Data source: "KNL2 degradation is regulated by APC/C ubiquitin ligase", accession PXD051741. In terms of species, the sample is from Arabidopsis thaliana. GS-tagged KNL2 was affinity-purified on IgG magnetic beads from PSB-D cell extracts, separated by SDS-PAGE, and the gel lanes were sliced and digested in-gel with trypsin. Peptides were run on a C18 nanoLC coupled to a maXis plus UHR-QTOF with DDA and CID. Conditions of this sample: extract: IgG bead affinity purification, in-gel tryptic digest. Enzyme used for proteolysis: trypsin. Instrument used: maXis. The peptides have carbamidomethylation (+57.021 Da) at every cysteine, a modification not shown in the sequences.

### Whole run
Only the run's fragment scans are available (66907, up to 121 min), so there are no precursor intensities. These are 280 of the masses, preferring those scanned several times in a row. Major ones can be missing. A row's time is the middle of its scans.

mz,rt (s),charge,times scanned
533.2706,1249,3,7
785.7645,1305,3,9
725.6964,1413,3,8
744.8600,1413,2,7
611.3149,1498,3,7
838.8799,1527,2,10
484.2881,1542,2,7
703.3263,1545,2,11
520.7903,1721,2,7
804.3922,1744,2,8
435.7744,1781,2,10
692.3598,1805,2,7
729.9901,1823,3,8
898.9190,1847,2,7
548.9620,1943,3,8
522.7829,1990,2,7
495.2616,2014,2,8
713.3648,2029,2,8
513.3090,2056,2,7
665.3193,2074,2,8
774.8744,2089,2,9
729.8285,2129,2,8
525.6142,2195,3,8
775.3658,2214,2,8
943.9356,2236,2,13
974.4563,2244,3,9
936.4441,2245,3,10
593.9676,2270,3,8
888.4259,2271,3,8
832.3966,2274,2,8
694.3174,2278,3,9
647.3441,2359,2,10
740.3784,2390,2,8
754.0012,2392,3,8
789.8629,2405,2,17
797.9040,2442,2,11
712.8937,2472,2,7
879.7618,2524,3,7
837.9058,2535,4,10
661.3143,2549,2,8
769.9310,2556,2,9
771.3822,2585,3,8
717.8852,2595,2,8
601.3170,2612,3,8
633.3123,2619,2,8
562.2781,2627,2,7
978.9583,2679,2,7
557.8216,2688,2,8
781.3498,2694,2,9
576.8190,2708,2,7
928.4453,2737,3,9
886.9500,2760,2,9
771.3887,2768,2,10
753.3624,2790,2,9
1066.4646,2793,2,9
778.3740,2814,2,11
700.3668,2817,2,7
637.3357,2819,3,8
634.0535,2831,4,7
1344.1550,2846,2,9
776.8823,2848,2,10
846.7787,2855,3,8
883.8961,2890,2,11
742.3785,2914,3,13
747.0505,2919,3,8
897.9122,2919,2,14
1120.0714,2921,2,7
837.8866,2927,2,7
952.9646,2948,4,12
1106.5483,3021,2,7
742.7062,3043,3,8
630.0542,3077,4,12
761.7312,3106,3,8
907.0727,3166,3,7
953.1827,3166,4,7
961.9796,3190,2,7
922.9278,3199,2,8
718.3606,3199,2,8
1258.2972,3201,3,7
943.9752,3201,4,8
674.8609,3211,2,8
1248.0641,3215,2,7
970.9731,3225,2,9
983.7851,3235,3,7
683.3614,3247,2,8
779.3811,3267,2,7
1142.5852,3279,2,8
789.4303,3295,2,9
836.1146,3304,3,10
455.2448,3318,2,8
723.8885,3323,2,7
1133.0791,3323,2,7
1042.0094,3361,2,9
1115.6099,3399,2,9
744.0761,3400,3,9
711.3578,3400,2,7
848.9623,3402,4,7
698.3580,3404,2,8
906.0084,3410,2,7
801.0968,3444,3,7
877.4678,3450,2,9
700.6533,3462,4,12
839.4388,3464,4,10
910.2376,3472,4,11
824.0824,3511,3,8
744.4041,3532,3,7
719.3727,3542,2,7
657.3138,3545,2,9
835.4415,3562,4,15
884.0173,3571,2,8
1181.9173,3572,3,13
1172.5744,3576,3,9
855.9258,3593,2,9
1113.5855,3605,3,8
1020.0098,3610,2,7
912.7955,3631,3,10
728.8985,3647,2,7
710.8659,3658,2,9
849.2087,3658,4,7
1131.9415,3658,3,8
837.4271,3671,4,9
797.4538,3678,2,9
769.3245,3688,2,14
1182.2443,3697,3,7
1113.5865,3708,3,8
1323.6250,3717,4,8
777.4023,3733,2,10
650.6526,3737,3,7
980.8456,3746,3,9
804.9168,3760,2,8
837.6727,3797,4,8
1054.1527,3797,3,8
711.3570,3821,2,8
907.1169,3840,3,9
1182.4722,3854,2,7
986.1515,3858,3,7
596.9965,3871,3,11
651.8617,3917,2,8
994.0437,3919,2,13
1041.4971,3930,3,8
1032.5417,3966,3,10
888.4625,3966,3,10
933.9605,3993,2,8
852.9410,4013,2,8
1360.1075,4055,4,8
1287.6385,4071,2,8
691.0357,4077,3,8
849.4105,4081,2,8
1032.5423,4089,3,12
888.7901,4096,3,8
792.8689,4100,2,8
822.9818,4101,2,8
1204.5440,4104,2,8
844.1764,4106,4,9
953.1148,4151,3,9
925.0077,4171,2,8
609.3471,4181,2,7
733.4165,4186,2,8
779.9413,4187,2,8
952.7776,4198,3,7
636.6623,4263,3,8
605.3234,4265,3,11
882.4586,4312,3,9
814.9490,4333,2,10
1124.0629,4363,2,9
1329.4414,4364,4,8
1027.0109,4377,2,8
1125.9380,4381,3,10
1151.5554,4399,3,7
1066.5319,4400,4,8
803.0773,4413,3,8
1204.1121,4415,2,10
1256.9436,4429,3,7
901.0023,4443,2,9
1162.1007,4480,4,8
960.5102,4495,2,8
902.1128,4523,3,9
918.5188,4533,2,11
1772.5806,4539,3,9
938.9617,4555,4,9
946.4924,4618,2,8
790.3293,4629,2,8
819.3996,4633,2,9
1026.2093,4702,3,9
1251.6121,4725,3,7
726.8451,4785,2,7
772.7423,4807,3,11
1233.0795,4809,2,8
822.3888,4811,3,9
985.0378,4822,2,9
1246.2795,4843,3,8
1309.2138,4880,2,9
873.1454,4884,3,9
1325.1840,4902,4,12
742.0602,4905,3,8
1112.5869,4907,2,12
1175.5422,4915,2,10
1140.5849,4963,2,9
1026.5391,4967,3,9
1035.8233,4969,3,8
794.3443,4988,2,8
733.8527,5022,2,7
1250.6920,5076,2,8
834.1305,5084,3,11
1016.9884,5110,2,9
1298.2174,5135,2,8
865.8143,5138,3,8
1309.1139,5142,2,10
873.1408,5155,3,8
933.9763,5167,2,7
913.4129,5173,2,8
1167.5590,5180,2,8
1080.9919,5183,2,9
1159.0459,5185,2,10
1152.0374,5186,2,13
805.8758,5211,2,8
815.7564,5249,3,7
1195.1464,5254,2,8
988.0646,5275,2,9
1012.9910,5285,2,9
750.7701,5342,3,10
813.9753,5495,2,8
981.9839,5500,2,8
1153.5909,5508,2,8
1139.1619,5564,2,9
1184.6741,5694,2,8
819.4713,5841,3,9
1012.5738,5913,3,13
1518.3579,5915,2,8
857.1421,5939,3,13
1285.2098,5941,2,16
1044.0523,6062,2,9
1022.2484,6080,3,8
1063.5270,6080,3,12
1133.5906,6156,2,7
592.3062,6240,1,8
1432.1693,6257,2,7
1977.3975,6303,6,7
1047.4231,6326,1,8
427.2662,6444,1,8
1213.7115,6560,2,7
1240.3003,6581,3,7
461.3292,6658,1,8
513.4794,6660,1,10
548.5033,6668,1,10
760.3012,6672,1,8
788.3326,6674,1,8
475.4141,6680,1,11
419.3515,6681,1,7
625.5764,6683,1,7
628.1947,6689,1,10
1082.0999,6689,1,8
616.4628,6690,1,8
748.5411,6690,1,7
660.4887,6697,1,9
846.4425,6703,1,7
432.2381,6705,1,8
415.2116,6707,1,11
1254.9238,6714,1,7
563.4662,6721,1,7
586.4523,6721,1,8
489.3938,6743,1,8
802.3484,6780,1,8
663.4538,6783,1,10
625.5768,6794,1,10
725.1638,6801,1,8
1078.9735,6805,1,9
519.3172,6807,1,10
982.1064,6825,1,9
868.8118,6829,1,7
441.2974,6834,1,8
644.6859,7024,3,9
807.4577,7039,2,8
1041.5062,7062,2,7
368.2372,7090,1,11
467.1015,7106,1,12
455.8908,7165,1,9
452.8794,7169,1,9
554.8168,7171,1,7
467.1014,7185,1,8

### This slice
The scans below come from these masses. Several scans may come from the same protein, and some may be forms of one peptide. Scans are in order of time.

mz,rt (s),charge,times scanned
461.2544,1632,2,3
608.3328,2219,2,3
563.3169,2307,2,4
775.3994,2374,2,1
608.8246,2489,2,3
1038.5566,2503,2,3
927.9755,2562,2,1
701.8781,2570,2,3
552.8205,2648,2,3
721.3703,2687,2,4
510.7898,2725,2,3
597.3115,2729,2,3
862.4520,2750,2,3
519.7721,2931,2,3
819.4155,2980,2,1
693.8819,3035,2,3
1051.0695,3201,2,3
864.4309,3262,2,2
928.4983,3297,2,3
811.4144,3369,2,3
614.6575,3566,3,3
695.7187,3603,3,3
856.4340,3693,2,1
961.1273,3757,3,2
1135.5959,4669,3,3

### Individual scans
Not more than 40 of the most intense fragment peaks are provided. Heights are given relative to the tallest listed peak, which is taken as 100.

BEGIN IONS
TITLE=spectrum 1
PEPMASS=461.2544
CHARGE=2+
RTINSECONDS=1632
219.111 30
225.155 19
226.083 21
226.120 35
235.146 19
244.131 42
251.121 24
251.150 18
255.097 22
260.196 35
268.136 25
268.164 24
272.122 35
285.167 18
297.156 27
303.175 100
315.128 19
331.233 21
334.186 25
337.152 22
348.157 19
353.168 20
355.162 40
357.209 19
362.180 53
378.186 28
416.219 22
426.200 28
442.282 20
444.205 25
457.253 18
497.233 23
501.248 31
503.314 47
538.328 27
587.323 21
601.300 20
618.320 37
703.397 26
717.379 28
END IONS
Peptide candidates:
1) FAEAATALK [98%]
Ion assignments: {"y2 +LK": 260.196, "y3 +A": 331.233, "y5 +AT": 503.314, "y7 +EA": 703.397, "b2 +FA": 219.111, "b3 +E": 348.157}

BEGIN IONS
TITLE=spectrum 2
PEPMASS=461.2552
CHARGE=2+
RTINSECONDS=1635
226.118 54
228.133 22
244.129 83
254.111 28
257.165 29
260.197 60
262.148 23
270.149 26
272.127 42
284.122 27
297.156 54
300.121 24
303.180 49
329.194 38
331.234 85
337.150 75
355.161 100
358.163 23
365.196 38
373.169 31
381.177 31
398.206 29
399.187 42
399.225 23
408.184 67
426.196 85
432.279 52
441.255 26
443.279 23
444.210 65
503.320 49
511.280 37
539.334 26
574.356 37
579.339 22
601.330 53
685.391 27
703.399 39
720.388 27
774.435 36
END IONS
The same precursor as scan 1 and at about the same time. Recurring here: that scan's y2, y3, y5 and y7.
Peptide candidates:
1) FAEAATALK [99%]
Ion assignments: {"y2 +LK": 260.197, "y3 +A": 331.234, "y4 +T": 432.279, "y5 +A": 503.320, "y6 +A": 574.356, "y7 +E": 703.399, "y8 +A": 774.435, "y7-H2O": 685.391, "internal AAT-H2O": 226.118, "internal AAT": 244.129, "internal EAAT": 373.169}

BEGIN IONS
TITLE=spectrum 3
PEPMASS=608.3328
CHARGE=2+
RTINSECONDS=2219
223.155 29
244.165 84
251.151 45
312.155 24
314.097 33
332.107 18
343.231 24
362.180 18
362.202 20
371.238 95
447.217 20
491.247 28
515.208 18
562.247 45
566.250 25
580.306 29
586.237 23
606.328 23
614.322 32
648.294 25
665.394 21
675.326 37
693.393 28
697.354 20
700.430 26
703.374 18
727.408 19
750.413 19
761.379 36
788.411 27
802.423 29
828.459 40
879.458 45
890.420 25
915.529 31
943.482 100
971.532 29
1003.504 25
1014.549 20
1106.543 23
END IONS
Peptide candidates:
1) IVLELNGDNTK [90%]
Ion assignments: {"y3 +NTK": 362.202, "y6 +NGD": 648.294, "y7 +L": 761.379, "y8 +E": 890.420, "y9 +L": 1003.504}

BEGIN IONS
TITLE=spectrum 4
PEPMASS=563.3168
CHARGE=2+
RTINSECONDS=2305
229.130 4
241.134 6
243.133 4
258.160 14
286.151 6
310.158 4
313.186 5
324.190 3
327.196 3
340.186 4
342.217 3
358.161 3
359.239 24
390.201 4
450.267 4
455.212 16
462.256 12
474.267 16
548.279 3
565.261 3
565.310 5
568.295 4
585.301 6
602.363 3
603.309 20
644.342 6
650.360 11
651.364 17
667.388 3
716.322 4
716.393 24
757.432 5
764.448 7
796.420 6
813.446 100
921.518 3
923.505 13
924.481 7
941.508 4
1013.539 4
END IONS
Peptide candidates:
1) LAQPLEDIAR [99%]
Ion assignments: {"y3 +IAR": 359.239, "y4 +D": 474.267, "y5 +E": 603.309, "y6 +L": 716.393, "y7 +P": 813.446, "y8 +Q": 941.508, "b3 +LAQ": 313.186, "y2-NH3": 229.130, "y3-NH3": 342.217, "y5-H2O": 585.301, "y7-NH3": 796.420, "y8-NH3": 924.481, "internal LE": 243.133, "internal PLE": 340.186, "internal LED": 358.161, "internal PLED": 455.212, "internal PLEDI": 568.295}

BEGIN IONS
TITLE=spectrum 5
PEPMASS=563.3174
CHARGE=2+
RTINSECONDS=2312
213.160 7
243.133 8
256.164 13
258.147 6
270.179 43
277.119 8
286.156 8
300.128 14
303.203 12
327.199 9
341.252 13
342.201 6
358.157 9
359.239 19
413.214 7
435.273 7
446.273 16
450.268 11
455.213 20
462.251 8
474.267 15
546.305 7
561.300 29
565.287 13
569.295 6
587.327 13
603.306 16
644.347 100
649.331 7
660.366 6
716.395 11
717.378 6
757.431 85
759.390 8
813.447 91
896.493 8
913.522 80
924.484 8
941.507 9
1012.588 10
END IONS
The same precursor as scan 4 and at about the same time. Shared peaks include scan 4's y3, y4, y5, y6, y7 and y8.
Peptide candidates:
1) LAQPLEDIAR [99%]
Ion assignments: {"y3 +IAR": 359.239, "y4 +D": 474.267, "y5 +E": 603.306, "y6 +L": 716.395, "y7 +P": 813.447, "y8 +Q": 941.507, "y8-NH3": 924.484, "y8-H2O^2": 462.251, "internal PLED": 455.213}

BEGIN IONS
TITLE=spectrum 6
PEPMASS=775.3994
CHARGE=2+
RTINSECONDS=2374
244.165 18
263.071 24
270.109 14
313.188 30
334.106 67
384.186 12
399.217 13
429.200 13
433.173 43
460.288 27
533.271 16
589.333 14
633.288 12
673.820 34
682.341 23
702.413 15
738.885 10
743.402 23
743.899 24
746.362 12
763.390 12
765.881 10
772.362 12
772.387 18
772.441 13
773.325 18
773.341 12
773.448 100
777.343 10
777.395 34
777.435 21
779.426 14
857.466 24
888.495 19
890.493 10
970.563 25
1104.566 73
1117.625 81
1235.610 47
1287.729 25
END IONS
Peptide candidates:
1) DM(ox)AVFINEELKPK [99%]
Ion assignments: {"y2 +PK": 244.165, "y7": 857.466, "y8 +I": 970.563, "y9 +F": 1117.625, "y11 +AV": 1287.729, "b2 +DM(ox)": 263.071, "b3 +A": 334.106, "b4 +V": 433.173, "b3-CH4SO": 270.109, "precursor-CH4SO^2": 743.402, "precursor-CH4SO^2 M+1": 743.899}
Apparently also in the isolation window: ALQMSEWLEANKK [z=2] - b3 313.188, y4 460.288, y5 589.333, y6 702.413, y7 888.495, y9 1104.566, y10 1235.610

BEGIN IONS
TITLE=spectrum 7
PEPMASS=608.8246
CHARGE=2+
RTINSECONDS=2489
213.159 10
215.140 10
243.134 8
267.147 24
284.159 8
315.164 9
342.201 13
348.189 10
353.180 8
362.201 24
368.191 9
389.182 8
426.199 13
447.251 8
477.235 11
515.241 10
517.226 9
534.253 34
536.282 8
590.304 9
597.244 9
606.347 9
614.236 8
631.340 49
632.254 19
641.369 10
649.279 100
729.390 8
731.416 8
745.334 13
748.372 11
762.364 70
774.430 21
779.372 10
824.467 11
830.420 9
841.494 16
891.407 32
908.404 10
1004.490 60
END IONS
Relative to scan 3, this peptide measures about 0.98 Da heavier. Recurring here: scan 3's y3. Shifted by that mass: scan 3's y6 to 649.279, y7 to 762.364, y8 to 891.407, y9 to 1004.490.
Peptide candidates:
1) IVLELN(deam)GDNTK [98%]
Ion assignments: {"y3 +NTK": 362.201, "y4 +D": 477.235, "y5 +G": 534.253, "y6 +N(deam)": 649.279, "y7 +L": 762.364, "y8 +E": 891.407, "y9 +L": 1004.490, "b2 +IV": 213.159, "y5-NH3": 517.226, "y6-NH3": 632.254, "y7-NH3": 745.334, "internal LE-CO": 215.140, "internal LE": 243.134, "internal VLE": 342.201}

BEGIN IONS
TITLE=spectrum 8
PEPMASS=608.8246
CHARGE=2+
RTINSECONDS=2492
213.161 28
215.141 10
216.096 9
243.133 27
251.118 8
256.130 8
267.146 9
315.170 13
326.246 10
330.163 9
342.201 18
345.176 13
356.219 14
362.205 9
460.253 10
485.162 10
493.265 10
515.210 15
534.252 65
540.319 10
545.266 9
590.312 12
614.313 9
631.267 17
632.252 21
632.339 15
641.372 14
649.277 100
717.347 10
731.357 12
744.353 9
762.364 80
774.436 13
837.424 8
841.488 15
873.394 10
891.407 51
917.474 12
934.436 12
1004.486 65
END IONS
The same precursor as scan 7 and at about the same time. Shared peaks include that scan's b2, y3, y5, y6, y7, y8 and y9.
Peptide candidates:
1) IVLELN(deam)GDNTK [99%]
Ion assignments: {"y3 +NTK": 362.205, "y5 +GD": 534.252, "y6 +N(deam)": 649.277, "y7 +L": 762.364, "y8 +E": 891.407, "y9 +L": 1004.486, "b2 +IV": 213.161, "b3 +L": 326.246, "y3-NH3": 345.176, "y6-H2O": 631.267, "y6-NH3": 632.252, "y7-H2O": 744.353, "y8-H2O": 873.394, "b8-H2O": 837.424, "internal LE-CO": 215.141, "internal NT": 216.096, "internal LE": 243.133, "internal VLE": 342.201, "internal LEL": 356.219}

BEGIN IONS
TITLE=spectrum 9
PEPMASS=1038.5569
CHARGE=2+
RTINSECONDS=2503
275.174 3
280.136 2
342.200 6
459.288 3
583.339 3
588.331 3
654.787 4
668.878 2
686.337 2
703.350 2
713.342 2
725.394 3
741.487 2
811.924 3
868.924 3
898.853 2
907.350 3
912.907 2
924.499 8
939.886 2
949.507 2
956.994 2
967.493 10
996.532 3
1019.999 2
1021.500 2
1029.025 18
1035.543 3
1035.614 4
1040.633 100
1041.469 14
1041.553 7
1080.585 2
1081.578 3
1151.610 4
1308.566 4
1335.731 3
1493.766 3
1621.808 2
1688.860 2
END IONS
Peptide candidates:
1) IDLIQENVAINQHEAIQK [99%]
Ion assignments: {"y2 +QK": 275.174, "y4 +AI": 459.288, "y5 +E": 588.331, "y6 +H": 725.394, "y8 +NQ": 967.493, "y9 +I": 1080.585, "y10 +A": 1151.610, "y13 +ENV": 1493.766, "y14 +Q": 1621.808, "y16^2 +LI": 924.499, "b3 +IDL": 342.200, "b5 +IQ": 583.339, "b9": 996.532, "b15": 1688.860, "b17-NH3^2": 956.994}

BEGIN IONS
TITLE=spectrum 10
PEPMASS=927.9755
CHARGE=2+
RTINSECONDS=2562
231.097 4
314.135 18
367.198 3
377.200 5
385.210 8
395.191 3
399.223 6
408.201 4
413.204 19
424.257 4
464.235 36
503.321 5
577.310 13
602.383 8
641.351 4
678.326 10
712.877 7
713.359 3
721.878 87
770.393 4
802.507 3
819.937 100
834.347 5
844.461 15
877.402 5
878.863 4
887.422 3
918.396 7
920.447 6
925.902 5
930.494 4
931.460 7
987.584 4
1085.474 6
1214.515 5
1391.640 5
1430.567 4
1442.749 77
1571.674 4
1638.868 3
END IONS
Peptide candidates:
1) SEPVPDNENASIVTVVGK [90%]
Ion assignments: {"y5": 503.321, "y6 +V": 602.383, "y8 +SI": 802.507, "y10 +NA": 987.584, "y14": 1442.749, "y14^2": 721.878, "y16 +PV": 1638.868, "y16^2": 819.937, "b3 +SEP": 314.135, "b4 +V": 413.204, "y14-H2O^2": 712.877, "y14-NH3^2": 713.359, "b4-H2O": 395.191, "a4": 385.210}

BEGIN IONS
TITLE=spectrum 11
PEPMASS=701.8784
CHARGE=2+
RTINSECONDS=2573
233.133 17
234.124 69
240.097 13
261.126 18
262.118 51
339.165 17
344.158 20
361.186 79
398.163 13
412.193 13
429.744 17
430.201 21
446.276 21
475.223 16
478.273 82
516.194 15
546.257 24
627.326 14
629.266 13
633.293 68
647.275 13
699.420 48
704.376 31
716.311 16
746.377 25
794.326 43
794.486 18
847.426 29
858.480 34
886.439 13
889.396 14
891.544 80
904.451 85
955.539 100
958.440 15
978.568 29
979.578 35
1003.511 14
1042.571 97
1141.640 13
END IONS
Peptide candidates:
1) NFVSPPNM(ox)IVIR [90%]
Ion assignments: {"y7": 858.480, "y7^2": 429.744, "y8 +P": 955.539, "y8^2": 478.273, "y9 +S": 1042.571, "y10 +V": 1141.640, "b2 +NF": 262.118, "b3 +V": 361.186, "y7-CH4SO": 794.486, "y8-CH4SO": 891.544, "y8-CH4SO^2": 446.276, "y9-CH4SO": 978.568, "b3-NH3": 344.158, "a2": 234.124, "internal M(ox)I-CO": 233.133, "internal M(ox)I": 261.126, "y9-CH4SO M+1": 979.578}

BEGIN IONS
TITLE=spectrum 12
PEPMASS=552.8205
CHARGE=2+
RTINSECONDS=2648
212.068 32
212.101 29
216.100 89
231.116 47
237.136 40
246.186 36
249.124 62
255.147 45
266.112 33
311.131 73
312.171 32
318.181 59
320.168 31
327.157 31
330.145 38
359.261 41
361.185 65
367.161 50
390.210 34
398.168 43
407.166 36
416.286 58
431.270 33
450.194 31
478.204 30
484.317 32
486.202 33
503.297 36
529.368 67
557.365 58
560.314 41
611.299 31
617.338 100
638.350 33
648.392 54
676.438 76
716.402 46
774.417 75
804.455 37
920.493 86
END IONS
Peptide candidates:
1) TNNVFIGLVK [90%]
Ion assignments: {"y2 +VK": 246.186, "y3 +L": 359.261, "y4 +G": 416.286, "y5 +I": 529.368, "y6 +F": 676.438, "b2 +TN": 216.100, "b3 +N": 330.145, "internal FIG": 318.181, "internal NVF": 361.185}

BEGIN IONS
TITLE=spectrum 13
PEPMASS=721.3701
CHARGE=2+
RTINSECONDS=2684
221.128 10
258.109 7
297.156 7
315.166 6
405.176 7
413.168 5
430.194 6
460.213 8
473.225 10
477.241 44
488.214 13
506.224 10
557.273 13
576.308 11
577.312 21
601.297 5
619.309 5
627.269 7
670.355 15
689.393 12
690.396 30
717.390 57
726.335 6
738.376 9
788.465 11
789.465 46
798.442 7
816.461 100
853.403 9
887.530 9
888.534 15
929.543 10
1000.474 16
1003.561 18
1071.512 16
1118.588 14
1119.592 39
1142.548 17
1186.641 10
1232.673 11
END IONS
Peptide candidates:
1) TVVAAFDYNLNSK [90%]
Ion assignments: {"y6": 738.376, "y7 +D": 853.403, "y8 +F": 1000.474, "y9 +A": 1071.512, "y10 +A": 1142.548}

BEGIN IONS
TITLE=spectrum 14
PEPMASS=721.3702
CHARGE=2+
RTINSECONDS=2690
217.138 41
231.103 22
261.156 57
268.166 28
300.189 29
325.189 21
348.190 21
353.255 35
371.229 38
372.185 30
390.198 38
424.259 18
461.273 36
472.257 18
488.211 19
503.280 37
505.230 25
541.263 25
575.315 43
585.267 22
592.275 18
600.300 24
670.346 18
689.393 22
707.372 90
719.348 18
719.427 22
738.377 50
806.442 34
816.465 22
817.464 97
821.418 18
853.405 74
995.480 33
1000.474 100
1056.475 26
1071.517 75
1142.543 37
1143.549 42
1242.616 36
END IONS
The same precursor as scan 13 and at about the same time. Recurring here: that scan's y6, y7, y8, y9 and y10.
Peptide candidates:
1) TVVAAFDYNLNSK [99%]
Ion assignments: {"y3 +NSK": 348.190, "y4 +L": 461.273, "y5 +N": 575.315, "y6 +Y": 738.377, "y7 +D": 853.405, "y8 +F": 1000.474, "y9 +A": 1071.517, "y10 +A": 1142.543, "b3 +TVV": 300.189, "b4 +A": 371.229, "b5-H2O": 424.259, "y10 M+1": 1143.549}

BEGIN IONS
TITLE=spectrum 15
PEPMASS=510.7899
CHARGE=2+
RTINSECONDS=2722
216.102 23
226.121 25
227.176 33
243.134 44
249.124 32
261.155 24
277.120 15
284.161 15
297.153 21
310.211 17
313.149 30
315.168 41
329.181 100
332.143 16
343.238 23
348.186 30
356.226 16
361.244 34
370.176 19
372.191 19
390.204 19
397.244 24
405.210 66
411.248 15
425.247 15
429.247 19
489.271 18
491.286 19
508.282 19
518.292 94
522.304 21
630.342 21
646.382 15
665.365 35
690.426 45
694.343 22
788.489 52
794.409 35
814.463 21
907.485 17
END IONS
Peptide candidates:
1) ILEFLGSNK [99%]
Ion assignments: {"y2 +NK": 261.155, "y3 +S": 348.186, "y4 +G": 405.210, "y5 +L": 518.292, "y6 +F": 665.365, "y7 +E": 794.409, "y8 +L": 907.485, "b2 +IL": 227.176, "internal LEF-H2O": 372.191, "internal LEF": 390.204}

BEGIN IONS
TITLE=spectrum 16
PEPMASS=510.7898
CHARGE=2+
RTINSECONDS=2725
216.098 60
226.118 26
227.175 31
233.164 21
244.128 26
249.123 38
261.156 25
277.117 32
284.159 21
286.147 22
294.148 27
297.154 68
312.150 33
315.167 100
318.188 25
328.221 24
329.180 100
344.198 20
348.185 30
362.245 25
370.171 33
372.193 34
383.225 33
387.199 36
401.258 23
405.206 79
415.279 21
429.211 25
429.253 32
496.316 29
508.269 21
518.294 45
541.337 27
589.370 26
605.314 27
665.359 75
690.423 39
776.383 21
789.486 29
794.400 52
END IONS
The same precursor as scan 15 and at about the same time. The peaks in common include that scan's b2, y2, y3, y4, y5, y6 and y7.
Peptide candidates:
1) ILEFLGSNK [99%]
Ion assignments: {"y2 +NK": 261.156, "y3 +S": 348.185, "y4 +G": 405.206, "y5 +L": 518.294, "y6 +F": 665.359, "y7 +E": 794.400, "b2 +IL": 227.175, "y2-NH3": 244.128, "y4-H2O": 387.199, "y7-H2O": 776.383, "a3": 328.221}

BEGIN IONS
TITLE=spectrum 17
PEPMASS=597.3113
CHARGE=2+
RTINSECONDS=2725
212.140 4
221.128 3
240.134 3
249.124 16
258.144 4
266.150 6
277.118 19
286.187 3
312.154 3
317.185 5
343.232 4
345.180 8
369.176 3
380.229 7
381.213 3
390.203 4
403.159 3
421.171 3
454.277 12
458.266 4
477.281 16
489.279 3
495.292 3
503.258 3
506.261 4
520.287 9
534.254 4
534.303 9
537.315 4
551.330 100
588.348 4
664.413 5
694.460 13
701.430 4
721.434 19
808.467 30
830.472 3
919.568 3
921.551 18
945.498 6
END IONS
Peptide candidates:
1) TFDELVLNSR [90%]
Ion assignments: {"y4": 489.279, "y5 +V": 588.348, "y6 +L": 701.430, "y7 +E": 830.472, "y8 +D": 945.498, "b2 +TF": 249.124, "a2": 221.128}

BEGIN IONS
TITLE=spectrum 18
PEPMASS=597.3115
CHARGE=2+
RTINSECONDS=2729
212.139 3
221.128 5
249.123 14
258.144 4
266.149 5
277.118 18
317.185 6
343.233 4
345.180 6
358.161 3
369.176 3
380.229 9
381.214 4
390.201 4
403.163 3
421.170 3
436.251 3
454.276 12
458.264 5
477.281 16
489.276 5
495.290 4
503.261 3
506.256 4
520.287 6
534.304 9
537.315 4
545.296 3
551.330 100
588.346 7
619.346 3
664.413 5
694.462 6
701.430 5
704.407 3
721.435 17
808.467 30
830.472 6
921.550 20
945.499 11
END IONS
Same precursor as scan 17 and at about the same time. Recurring here: scan 17's b2, y4, y5, y6, y7 and y8.
Peptide candidates:
1) TFDELVLNSR [90%]
Ion assignments: {"y4": 489.276, "y5 +V": 588.346, "y6 +L": 701.430, "y7 +E": 830.472, "y8 +D": 945.499, "b2 +TF": 249.123, "a2": 221.128}

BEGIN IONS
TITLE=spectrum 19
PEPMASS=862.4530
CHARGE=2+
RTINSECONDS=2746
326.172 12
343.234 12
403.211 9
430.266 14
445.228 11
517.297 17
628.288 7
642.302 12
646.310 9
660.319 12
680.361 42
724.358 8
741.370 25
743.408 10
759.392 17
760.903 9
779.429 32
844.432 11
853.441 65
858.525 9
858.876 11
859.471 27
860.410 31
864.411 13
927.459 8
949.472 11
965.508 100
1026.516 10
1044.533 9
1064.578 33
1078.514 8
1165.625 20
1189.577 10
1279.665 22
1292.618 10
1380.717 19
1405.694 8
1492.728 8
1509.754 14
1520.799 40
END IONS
Peptide candidates:
1) LTETNTVWVYSSPVK [99%]
Ion assignments: {"y3 +PVK": 343.234, "y4 +S": 430.266, "y5 +S": 517.297, "y6 +Y": 680.361, "y7 +V": 779.429, "y8 +W": 965.508, "y9 +V": 1064.578, "y10 +T": 1165.625, "y11 +N": 1279.665, "y12 +T": 1380.717, "y13 +E": 1509.754, "b4": 445.228, "b6 +NT": 660.319, "b7 +V": 759.392, "b9 +WV": 1044.533, "y13-NH3": 1492.728, "b3-H2O": 326.172, "b6-H2O": 642.302, "b7-H2O": 741.370, "b8-H2O": 927.459, "b9-H2O": 1026.516, "b10-H2O": 1189.577, "precursor-H2O^2": 853.441}

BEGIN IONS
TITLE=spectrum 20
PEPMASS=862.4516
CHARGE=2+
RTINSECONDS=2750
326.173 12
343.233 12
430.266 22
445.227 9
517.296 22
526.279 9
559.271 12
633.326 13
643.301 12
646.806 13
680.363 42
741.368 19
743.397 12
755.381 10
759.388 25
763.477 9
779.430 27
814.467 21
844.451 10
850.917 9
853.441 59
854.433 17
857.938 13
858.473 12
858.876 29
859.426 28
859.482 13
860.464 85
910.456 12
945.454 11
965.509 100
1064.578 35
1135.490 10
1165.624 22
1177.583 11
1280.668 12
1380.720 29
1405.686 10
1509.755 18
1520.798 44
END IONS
Same precursor as scan 19 and at about the same time. Recurring here: scan 19's y5, y6, y7, y8, y9, y10, y12 and y13.
Peptide candidates:
1) LTETNTVWVYSSPVK [99%]
Ion assignments: {"y3 +PVK": 343.233, "y4 +S": 430.266, "y5 +S": 517.296, "y6 +Y": 680.363, "y7 +V": 779.430, "y8 +W": 965.509, "y9 +V": 1064.578, "y10 +T": 1165.624, "y12 +TN": 1380.720, "y13 +E": 1509.755, "y13^2": 755.381, "b4": 445.227, "b5 +N": 559.271, "b7 +TV": 759.388, "b3-H2O": 326.173, "precursor-H2O^2": 853.441}

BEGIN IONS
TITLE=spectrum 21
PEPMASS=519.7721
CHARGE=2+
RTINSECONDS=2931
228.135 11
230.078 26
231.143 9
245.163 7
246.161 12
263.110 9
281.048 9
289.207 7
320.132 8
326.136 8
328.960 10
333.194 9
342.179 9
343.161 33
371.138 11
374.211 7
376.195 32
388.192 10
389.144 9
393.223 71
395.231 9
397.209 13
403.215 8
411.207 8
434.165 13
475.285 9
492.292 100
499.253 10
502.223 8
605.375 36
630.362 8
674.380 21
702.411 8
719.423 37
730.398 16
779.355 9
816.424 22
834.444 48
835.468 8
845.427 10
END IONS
Peptide candidates:
1) GFDNLVFAR [99%]
Ion assignments: {"y3 +FAR": 393.223, "y4 +V": 492.292, "y5 +L": 605.375, "y6 +N": 719.423, "y7 +D": 834.444, "b4": 434.165, "y3-NH3": 376.195, "y7-H2O": 816.424, "internal NL": 228.135, "internal DN": 230.078, "internal DNL": 343.161}

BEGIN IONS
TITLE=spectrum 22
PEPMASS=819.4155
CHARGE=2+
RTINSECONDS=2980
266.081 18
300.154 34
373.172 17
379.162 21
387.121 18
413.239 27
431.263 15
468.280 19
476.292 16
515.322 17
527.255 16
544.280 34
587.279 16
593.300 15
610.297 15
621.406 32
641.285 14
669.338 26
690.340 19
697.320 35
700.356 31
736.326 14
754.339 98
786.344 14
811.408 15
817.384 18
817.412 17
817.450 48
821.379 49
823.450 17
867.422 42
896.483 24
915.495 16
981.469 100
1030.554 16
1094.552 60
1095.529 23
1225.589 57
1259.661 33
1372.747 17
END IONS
Peptide candidates:
1) GEILMLNIGSM(ox)STGAK [99%]
Ion assignments: {"y7": 697.320, "y8 +G": 754.339, "y9 +I": 867.422, "y10 +N": 981.469, "y11 +L": 1094.552, "y12 +M": 1225.589, "b3 +GEI": 300.154, "b4 +L": 413.239, "b5 +M": 544.280, "y8-CH4SO": 690.340, "y8-H2O": 736.326, "y11-CH4SO": 1030.554}

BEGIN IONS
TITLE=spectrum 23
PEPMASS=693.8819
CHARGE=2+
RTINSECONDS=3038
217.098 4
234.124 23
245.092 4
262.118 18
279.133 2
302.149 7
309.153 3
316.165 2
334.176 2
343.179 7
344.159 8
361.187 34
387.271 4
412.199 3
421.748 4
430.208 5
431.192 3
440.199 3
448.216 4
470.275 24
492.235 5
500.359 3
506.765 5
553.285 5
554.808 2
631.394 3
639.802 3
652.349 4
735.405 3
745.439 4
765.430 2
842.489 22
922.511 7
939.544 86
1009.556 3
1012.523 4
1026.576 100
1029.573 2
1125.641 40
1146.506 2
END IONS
Compared with scan 11, the neutral mass is about 15.99 Da lighter. Recurring here: that scan's b2 and b3. Moved by the same mass, divided by the ion's charge: that scan's y7 to 842.489, y7^2 to 421.748, y8 to 939.544, y8^2 to 470.275, y9 to 1026.576.
Peptide candidates:
1) NFVSPPNMIVIR [99%]
Ion assignments: {"y3 +VIR": 387.271, "y4 +I": 500.359, "y5 +M": 631.394, "y6 +N": 745.439, "y7 +P": 842.489, "y7^2": 421.748, "y8 +P": 939.544, "y8^2": 470.275, "y9 +S": 1026.576, "y10 +V": 1125.641, "b2 +NF": 262.118, "b3 +V": 361.187, "b4 +S": 448.216, "y8-NH3": 922.511, "y9-NH3": 1009.556, "y10-NH3^2": 554.808, "b2-NH3": 245.092, "b3-H2O": 343.179, "b3-NH3": 344.159, "b4-H2O": 430.208, "b4-NH3": 431.192, "a2": 234.124, "internal PPN": 309.153, "internal FVS-H2O": 316.165, "internal FVS": 334.176, "internal PPNM": 440.199, "internal PPNMIV": 652.349}

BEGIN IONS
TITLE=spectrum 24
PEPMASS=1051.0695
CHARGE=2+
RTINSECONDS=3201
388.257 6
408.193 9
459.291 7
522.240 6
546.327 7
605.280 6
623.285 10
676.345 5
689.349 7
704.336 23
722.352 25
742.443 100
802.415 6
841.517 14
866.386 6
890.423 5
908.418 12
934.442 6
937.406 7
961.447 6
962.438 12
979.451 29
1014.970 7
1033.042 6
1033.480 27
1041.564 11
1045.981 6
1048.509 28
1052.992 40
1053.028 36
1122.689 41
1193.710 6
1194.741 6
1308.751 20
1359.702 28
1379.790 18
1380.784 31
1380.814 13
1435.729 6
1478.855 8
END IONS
Peptide candidates:
1) FIM(ox)NTVADAAPIVPVSAQLK [98%]
Ion assignments: {"y3 +QLK": 388.257, "y4 +A": 459.291, "y5 +S": 546.327, "y7 +PV": 742.443, "y8 +V": 841.517, "y11 +API": 1122.689, "y12 +A": 1193.710, "y13 +D": 1308.751, "y14 +A": 1379.790, "y15 +V": 1478.855, "b3 +FIM(ox)": 408.193, "b4 +N": 522.240, "b5 +T": 623.285, "b6 +V": 722.352, "b8 +AD": 908.418, "b9 +A": 979.451, "b13": 1359.702, "b5-H2O": 605.280, "b6-H2O": 704.336, "b9-H2O": 961.447, "b9-NH3": 962.438, "b10-NH3": 1033.480}

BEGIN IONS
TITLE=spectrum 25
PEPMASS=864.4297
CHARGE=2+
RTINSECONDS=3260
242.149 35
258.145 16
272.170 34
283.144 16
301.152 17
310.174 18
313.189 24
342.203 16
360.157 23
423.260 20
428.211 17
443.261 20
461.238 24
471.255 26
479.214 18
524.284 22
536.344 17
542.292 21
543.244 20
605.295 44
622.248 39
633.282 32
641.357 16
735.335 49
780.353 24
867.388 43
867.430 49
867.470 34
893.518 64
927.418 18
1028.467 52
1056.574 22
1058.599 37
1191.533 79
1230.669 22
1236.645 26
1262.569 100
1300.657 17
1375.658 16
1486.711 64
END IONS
Peptide candidates:
1) LQADDEYPM(ox)ILLYK [99%]
Ion assignments: {"y2 +YK": 310.174, "y3 +L": 423.260, "y4 +L": 536.344, "y7 +PM(ox)I": 893.518, "y8 +Y": 1056.574, "y10 +DE": 1300.657, "y12 +AD": 1486.711, "b2 +LQ": 242.149, "b3 +A": 313.189, "b4 +D": 428.211, "b5 +D": 543.244, "y10-CH4SO": 1236.645, "y12-NH3^2": 735.335}

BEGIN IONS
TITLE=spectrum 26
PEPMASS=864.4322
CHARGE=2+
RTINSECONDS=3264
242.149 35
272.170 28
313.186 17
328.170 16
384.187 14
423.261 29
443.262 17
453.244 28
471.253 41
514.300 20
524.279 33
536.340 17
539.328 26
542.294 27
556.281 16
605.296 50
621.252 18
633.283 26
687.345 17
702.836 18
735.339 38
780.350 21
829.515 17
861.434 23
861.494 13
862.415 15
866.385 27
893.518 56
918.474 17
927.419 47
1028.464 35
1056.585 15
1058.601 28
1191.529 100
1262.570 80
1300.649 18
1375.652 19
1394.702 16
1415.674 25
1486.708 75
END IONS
Same precursor as scan 25 and at about the same time. Recurring here: scan 25's b2, b3, y3, y4, y7, y8, y10 and y12.
Peptide candidates:
1) LQADDEYPM(ox)ILLYK [99%]
Ion assignments: {"y3 +LYK": 423.261, "y4 +L": 536.340, "y7 +PM(ox)I": 893.518, "y8 +Y": 1056.585, "y10 +DE": 1300.649, "y11 +D": 1415.674, "y12 +A": 1486.708, "b2 +LQ": 242.149, "b3 +A": 313.186, "y7-CH4SO": 829.515, "y12-NH3^2": 735.339}

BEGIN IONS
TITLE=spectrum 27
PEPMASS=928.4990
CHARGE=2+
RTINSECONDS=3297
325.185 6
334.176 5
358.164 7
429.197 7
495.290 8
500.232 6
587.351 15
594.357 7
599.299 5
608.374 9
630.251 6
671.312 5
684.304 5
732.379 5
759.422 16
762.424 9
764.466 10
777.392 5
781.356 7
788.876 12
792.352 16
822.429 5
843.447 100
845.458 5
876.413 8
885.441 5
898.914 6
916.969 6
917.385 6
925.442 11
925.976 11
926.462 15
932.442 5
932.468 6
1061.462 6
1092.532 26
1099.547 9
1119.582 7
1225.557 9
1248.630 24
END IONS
Peptide candidates:
1) AVPGGLIGVGTTMDPTLTR [90%]
Ion assignments: {"y5": 587.351, "y10": 1092.532, "y12 +GV": 1248.630, "y17^2": 843.447, "b4": 325.185, "b6 +GL": 495.290, "b7 +I": 608.374, "b9 +GV": 764.466}

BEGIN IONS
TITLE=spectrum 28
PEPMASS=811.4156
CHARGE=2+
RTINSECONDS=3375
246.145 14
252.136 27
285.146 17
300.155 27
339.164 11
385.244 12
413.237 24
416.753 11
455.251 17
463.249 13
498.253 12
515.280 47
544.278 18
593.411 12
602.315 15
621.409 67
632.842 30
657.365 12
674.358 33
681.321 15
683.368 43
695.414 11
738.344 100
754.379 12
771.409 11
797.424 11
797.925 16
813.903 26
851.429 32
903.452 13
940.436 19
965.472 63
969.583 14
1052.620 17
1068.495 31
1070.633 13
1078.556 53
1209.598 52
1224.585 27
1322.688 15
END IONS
Relative to scan 22, the neutral mass is about 16.00 Da lighter. Recurring here: that scan's b3, b4 and b5. Moved by the same mass: scan 22's y7 to 681.321, y8 to 738.344, y9 to 851.429, y10 to 965.472, y11 to 1078.556.
Peptide candidates:
1) GEILMLNIGSMSTGAK [99%]
Ion assignments: {"y5": 463.249, "y7 +SM": 681.321, "y8 +G": 738.344, "y9 +I": 851.429, "y10 +N": 965.472, "y11 +L": 1078.556, "y12 +M": 1209.598, "y13 +L": 1322.688, "b3 +GEI": 300.155, "b4 +L": 413.237, "b5 +M": 544.278, "b6 +L": 657.365, "b7 +N": 771.409, "b7-NH3": 754.379, "a4": 385.244}

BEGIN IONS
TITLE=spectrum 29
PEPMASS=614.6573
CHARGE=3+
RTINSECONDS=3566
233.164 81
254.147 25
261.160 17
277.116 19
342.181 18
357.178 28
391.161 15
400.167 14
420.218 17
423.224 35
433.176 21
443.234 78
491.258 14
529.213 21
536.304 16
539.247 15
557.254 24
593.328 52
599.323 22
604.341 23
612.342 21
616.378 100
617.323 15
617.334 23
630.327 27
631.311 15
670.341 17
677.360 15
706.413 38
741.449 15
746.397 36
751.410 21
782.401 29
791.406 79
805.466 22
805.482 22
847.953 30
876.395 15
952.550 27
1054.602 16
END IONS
Peptide candidates:
1) FLNNYHTFVLGLFEK [99%]
Ion assignments: {"y3 +FEK": 423.224, "y4 +L": 536.304, "y5 +G": 593.328, "y6 +L": 706.413, "y7 +V": 805.482, "y8 +F": 952.550, "y11^2 +YHT": 677.360, "y13^2 +NN": 791.406, "y14^2 +L": 847.953, "b2 +FL": 261.160, "y13-H2O^2": 782.401, "a2": 233.164, "internal NNYH": 529.213}

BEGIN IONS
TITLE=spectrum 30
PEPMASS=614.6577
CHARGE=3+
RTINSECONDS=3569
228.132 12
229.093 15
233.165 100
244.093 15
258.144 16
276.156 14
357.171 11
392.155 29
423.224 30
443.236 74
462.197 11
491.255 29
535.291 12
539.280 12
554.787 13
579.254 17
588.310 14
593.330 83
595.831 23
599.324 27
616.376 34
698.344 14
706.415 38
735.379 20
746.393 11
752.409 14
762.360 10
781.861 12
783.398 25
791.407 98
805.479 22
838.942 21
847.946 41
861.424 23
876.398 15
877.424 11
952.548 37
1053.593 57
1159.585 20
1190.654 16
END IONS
Same precursor as scan 29 and at about the same time. The peaks in common include scan 29's y3, y5, y6, y7, y8, y13^2 and y14^2.
Peptide candidates:
1) FLNNYHTFVLGLFEK [99%]
Ion assignments: {"y2 +EK": 276.156, "y3 +F": 423.224, "y5 +GL": 593.330, "y6 +L": 706.415, "y7 +V": 805.479, "y8 +F": 952.548, "y9 +T": 1053.593, "y10 +H": 1190.654, "y10^2": 595.831, "y13^2 +NNY": 791.407, "y14^2 +L": 847.946, "y2-H2O": 258.144, "y14-H2O^2": 838.942, "a2": 233.165, "internal LN": 228.132, "internal NN": 229.093, "internal NNY": 392.155}

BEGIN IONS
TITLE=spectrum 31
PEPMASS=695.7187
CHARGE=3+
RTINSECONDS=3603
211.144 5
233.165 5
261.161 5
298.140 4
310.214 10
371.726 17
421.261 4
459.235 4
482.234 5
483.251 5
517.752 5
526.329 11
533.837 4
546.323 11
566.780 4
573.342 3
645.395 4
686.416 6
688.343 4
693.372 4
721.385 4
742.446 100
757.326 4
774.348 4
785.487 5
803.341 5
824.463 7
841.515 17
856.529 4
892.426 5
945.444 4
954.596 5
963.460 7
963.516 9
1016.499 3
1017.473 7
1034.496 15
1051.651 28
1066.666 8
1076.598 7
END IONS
Against scan 24, the neutral mass is about 15.99 Da lighter. Shared peaks include scan 24's y5, y7 and y8. Shifted by that mass: that scan's b8 to 892.426, b9 to 963.460.
Peptide candidates:
1) FIMNTVADAAPIVPVSAQLK [90%]
Ion assignments: {"y5": 546.323, "y6 +V": 645.395, "y7 +P": 742.446, "y7^2": 371.726, "y8 +V": 841.515, "y8^2": 421.261, "y9 +I": 954.596, "y10 +P": 1051.651, "y10^2": 526.329, "b2 +FI": 261.161, "b8": 892.426, "b9 +A": 963.460, "b10 +A": 1034.496, "b6-H2O": 688.343, "b9-H2O": 945.444, "b10-NH3": 1017.473, "a2": 233.165, "internal PI": 211.144, "internal PIV": 310.214}

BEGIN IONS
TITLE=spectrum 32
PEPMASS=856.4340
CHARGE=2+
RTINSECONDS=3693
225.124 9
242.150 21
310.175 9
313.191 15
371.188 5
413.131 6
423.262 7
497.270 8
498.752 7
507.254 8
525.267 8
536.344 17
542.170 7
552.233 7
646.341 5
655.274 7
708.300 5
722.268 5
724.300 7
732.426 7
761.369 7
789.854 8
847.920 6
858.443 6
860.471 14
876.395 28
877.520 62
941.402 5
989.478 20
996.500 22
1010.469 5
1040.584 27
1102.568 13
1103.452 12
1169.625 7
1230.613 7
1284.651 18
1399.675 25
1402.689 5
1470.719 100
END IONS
Against scan 25, the neutral mass is about 15.99 Da lighter. Recurring here: that scan's b2, b3, y2, y3 and y4. Moved by the same mass: scan 25's y7 to 877.520, y8 to 1040.584, y10 to 1284.651, y12 to 1470.719.
Peptide candidates:
1) LQADDEYPMILLYK [99%]
Ion assignments: {"y2 +YK": 310.175, "y3 +L": 423.262, "y4 +L": 536.344, "y7 +PMI": 877.520, "y8 +Y": 1040.584, "y9 +E": 1169.625, "y10 +D": 1284.651, "y11 +D": 1399.675, "y12 +A": 1470.719, "b2 +LQ": 242.150, "b3 +A": 313.191, "b12": 1402.689, "b2-NH3": 225.124, "precursor-NH3^2": 847.920}

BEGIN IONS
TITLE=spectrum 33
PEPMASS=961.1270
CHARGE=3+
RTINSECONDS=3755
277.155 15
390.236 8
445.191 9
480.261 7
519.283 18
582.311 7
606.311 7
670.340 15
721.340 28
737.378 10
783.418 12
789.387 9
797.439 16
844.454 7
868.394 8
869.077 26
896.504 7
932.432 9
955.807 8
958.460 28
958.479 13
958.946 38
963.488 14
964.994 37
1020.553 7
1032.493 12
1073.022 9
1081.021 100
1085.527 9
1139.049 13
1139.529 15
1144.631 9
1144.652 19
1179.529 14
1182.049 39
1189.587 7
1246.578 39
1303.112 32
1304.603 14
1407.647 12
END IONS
Peptide candidates:
1) YLLESDPSLNSIEEFCSGLAHGTVSR [90%]
Ion assignments: {"y17^2": 932.432, "y19^2 +SL": 1032.493, "y20^2 +P": 1081.021, "y23^2 +ESD": 1246.578, "y24^2 +L": 1303.112, "y24^3": 869.077, "b2 +YL": 277.155, "b3 +L": 390.236, "b4 +E": 519.283, "b5 +S": 606.311, "b6 +D": 721.340, "b21^2": 1182.049, "internal LESD": 445.191}

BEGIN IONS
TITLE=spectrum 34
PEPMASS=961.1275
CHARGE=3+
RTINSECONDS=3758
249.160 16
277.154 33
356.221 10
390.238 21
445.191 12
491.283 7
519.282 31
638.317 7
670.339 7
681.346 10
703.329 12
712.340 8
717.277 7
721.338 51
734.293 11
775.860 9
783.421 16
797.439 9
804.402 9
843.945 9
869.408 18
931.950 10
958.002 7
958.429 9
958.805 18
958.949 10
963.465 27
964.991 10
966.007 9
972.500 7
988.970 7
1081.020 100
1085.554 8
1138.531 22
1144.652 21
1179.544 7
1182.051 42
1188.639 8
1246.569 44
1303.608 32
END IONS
The same precursor as scan 33 and at about the same time. Recurring here: scan 33's b2, b3, b4, b6, b21^2, y20^2 and y23^2.
Peptide candidates:
1) YLLESDPSLNSIEEFCSGLAHGTVSR [90%]
Ion assignments: {"y18^2": 988.970, "y20^2 +PS": 1081.020, "y21^2 +D": 1138.531, "y23^2 +ES": 1246.569, "b2 +YL": 277.154, "b3 +L": 390.238, "b4 +E": 519.282, "b6 +SD": 721.338, "b21^2": 1182.051, "b6-H2O": 703.329, "a2": 249.160, "a4": 491.283, "internal LESD": 445.191}

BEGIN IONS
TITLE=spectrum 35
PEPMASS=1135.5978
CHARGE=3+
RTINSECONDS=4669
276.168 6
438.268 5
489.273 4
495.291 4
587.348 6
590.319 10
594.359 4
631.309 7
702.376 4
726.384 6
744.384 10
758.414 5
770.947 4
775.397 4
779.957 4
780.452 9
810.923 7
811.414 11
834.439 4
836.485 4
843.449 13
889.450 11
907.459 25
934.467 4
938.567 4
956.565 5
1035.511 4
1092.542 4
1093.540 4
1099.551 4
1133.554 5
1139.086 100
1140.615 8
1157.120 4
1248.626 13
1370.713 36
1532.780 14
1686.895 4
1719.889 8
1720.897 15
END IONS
Compared with scan 27, this peptide measures about 1548.79 Da heavier. Shared peaks include scan 27's y5, y10, y12 and y17^2.
Peptide candidates:
1) IISLYAEQNELQFAVPGGLIGVGTTMDPTLTR [90%]
Ion assignments: {"y2 +TR": 276.168, "y5 +PTL": 587.348, "y6 +D": 702.376, "y8 +TM": 934.467, "y9 +T": 1035.511, "y10 +G": 1092.542, "y12 +GV": 1248.626, "y17^2": 843.449, "b15": 1719.889, "y17-H2O^2": 834.439, "b13-NH3": 1532.780, "y10 M+1": 1093.540, "b15 M+1": 1720.897}

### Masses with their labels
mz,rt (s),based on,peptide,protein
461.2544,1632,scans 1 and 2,FAEAATALK,protein disulfide-isomerase (A0A654EHP9)
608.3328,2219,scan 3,IVLELNGDNTK,protein disulfide-isomerase (A0A654EHP9)
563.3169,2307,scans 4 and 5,LAQPLEDIAR,protein disulfide-isomerase (A0A654EHP9) (or a close relative)
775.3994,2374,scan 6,DM(ox)AVFINEELKPK,protein disulfide-isomerase (A0A654EHP9)
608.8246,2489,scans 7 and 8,IVLELN(deam)GDNTK,protein disulfide-isomerase (A0A654EHP9)
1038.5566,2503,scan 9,IDLIQENVAINQHEAIQK,protein-synthesizing GTPase (A0A384KBB6)
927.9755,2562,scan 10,SEPVPDNENASIVTVVGK,protein disulfide-isomerase (A0A654EHP9)
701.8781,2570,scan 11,NFVSPPNM(ox)IVIR,protein-synthesizing GTPase (A0A384KBB6)
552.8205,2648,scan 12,TNNVFIGLVK,protein disulfide-isomerase (A0A654EHP9)
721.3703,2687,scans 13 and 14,TVVAAFDYNLNSK,protein disulfide-isomerase (A0A654EHP9)
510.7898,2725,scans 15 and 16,ILEFLGSNK,protein disulfide-isomerase (A0A654EHP9)
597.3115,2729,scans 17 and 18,TFDELVLNSR,protein disulfide-isomerase (A0A654EHP9)
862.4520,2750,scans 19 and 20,LTETNTVWVYSSPVK,protein disulfide-isomerase (A0A654EHP9)
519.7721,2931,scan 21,GFDNLVFAR,protein disulfide-isomerase (A0A654EHP9)
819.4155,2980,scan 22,GEILMLNIGSM(ox)STGAK,protein-synthesizing GTPase (A0A384KBB6)
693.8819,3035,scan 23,NFVSPPNMIVIR,protein-synthesizing GTPase (A0A384KBB6)
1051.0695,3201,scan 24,FIM(ox)NTVADAAPIVPVSAQLK,protein-synthesizing GTPase (A0A384KBB6)
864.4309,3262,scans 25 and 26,LQADDEYPM(ox)ILLYK,protein disulfide-isomerase (A0A654EHP9)
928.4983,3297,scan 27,AVPGGLIGVGTTMDPTLTR,protein-synthesizing GTPase (A0A384KBB6)
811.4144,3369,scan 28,GEILMLNIGSMSTGAK,protein-synthesizing GTPase (A0A384KBB6)
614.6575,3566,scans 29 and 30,FLNNYHTFVLGLFEK,protein disulfide-isomerase (A0A654EHP9)
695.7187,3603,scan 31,FIMNTVADAAPIVPVSAQLK,protein-synthesizing GTPase (A0A384KBB6)
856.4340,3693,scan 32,LQADDEYPMILLYK,protein disulfide-isomerase (A0A654EHP9)
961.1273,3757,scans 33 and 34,YLLESDPSLNSIEEFCSGLAHGTVSR,protein disulfide-isomerase (A0A654EHP9)
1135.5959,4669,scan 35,IISLYAEQNELQFAVPGGLIGVGTTMDPTLTR,protein-synthesizing GTPase (A0A384KBB6)

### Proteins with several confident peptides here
- Scans 1, 2, 3, 4, 5, 6, 7, 8, 10, 12, 13, 14, 15, 16, 17, 18, 19, 20, 21, 25, 26, 29, 30, 32, 33 and 34: 14 peptides of protein disulfide-isomerase (AN1_LOCUS4336, A0A654EHP9). These scans cover residues 78-88, 116-124, 199-213, 252-261, 279-287, 294-308, 323-332, 366-404, 408-435, 466-474, 485-498 and 516-528 of its 536 residues. 1 of the peptides could also come from a close relative.
- Scans 9, 11, 22, 23, 24, 27, 28, 31 and 35: 6 peptides of protein-synthesizing GTPase (At1g04170, A0A384KBB6). These scans cover residues 185-222, 242-253, 311-342 and 394-409 of its 465 residues.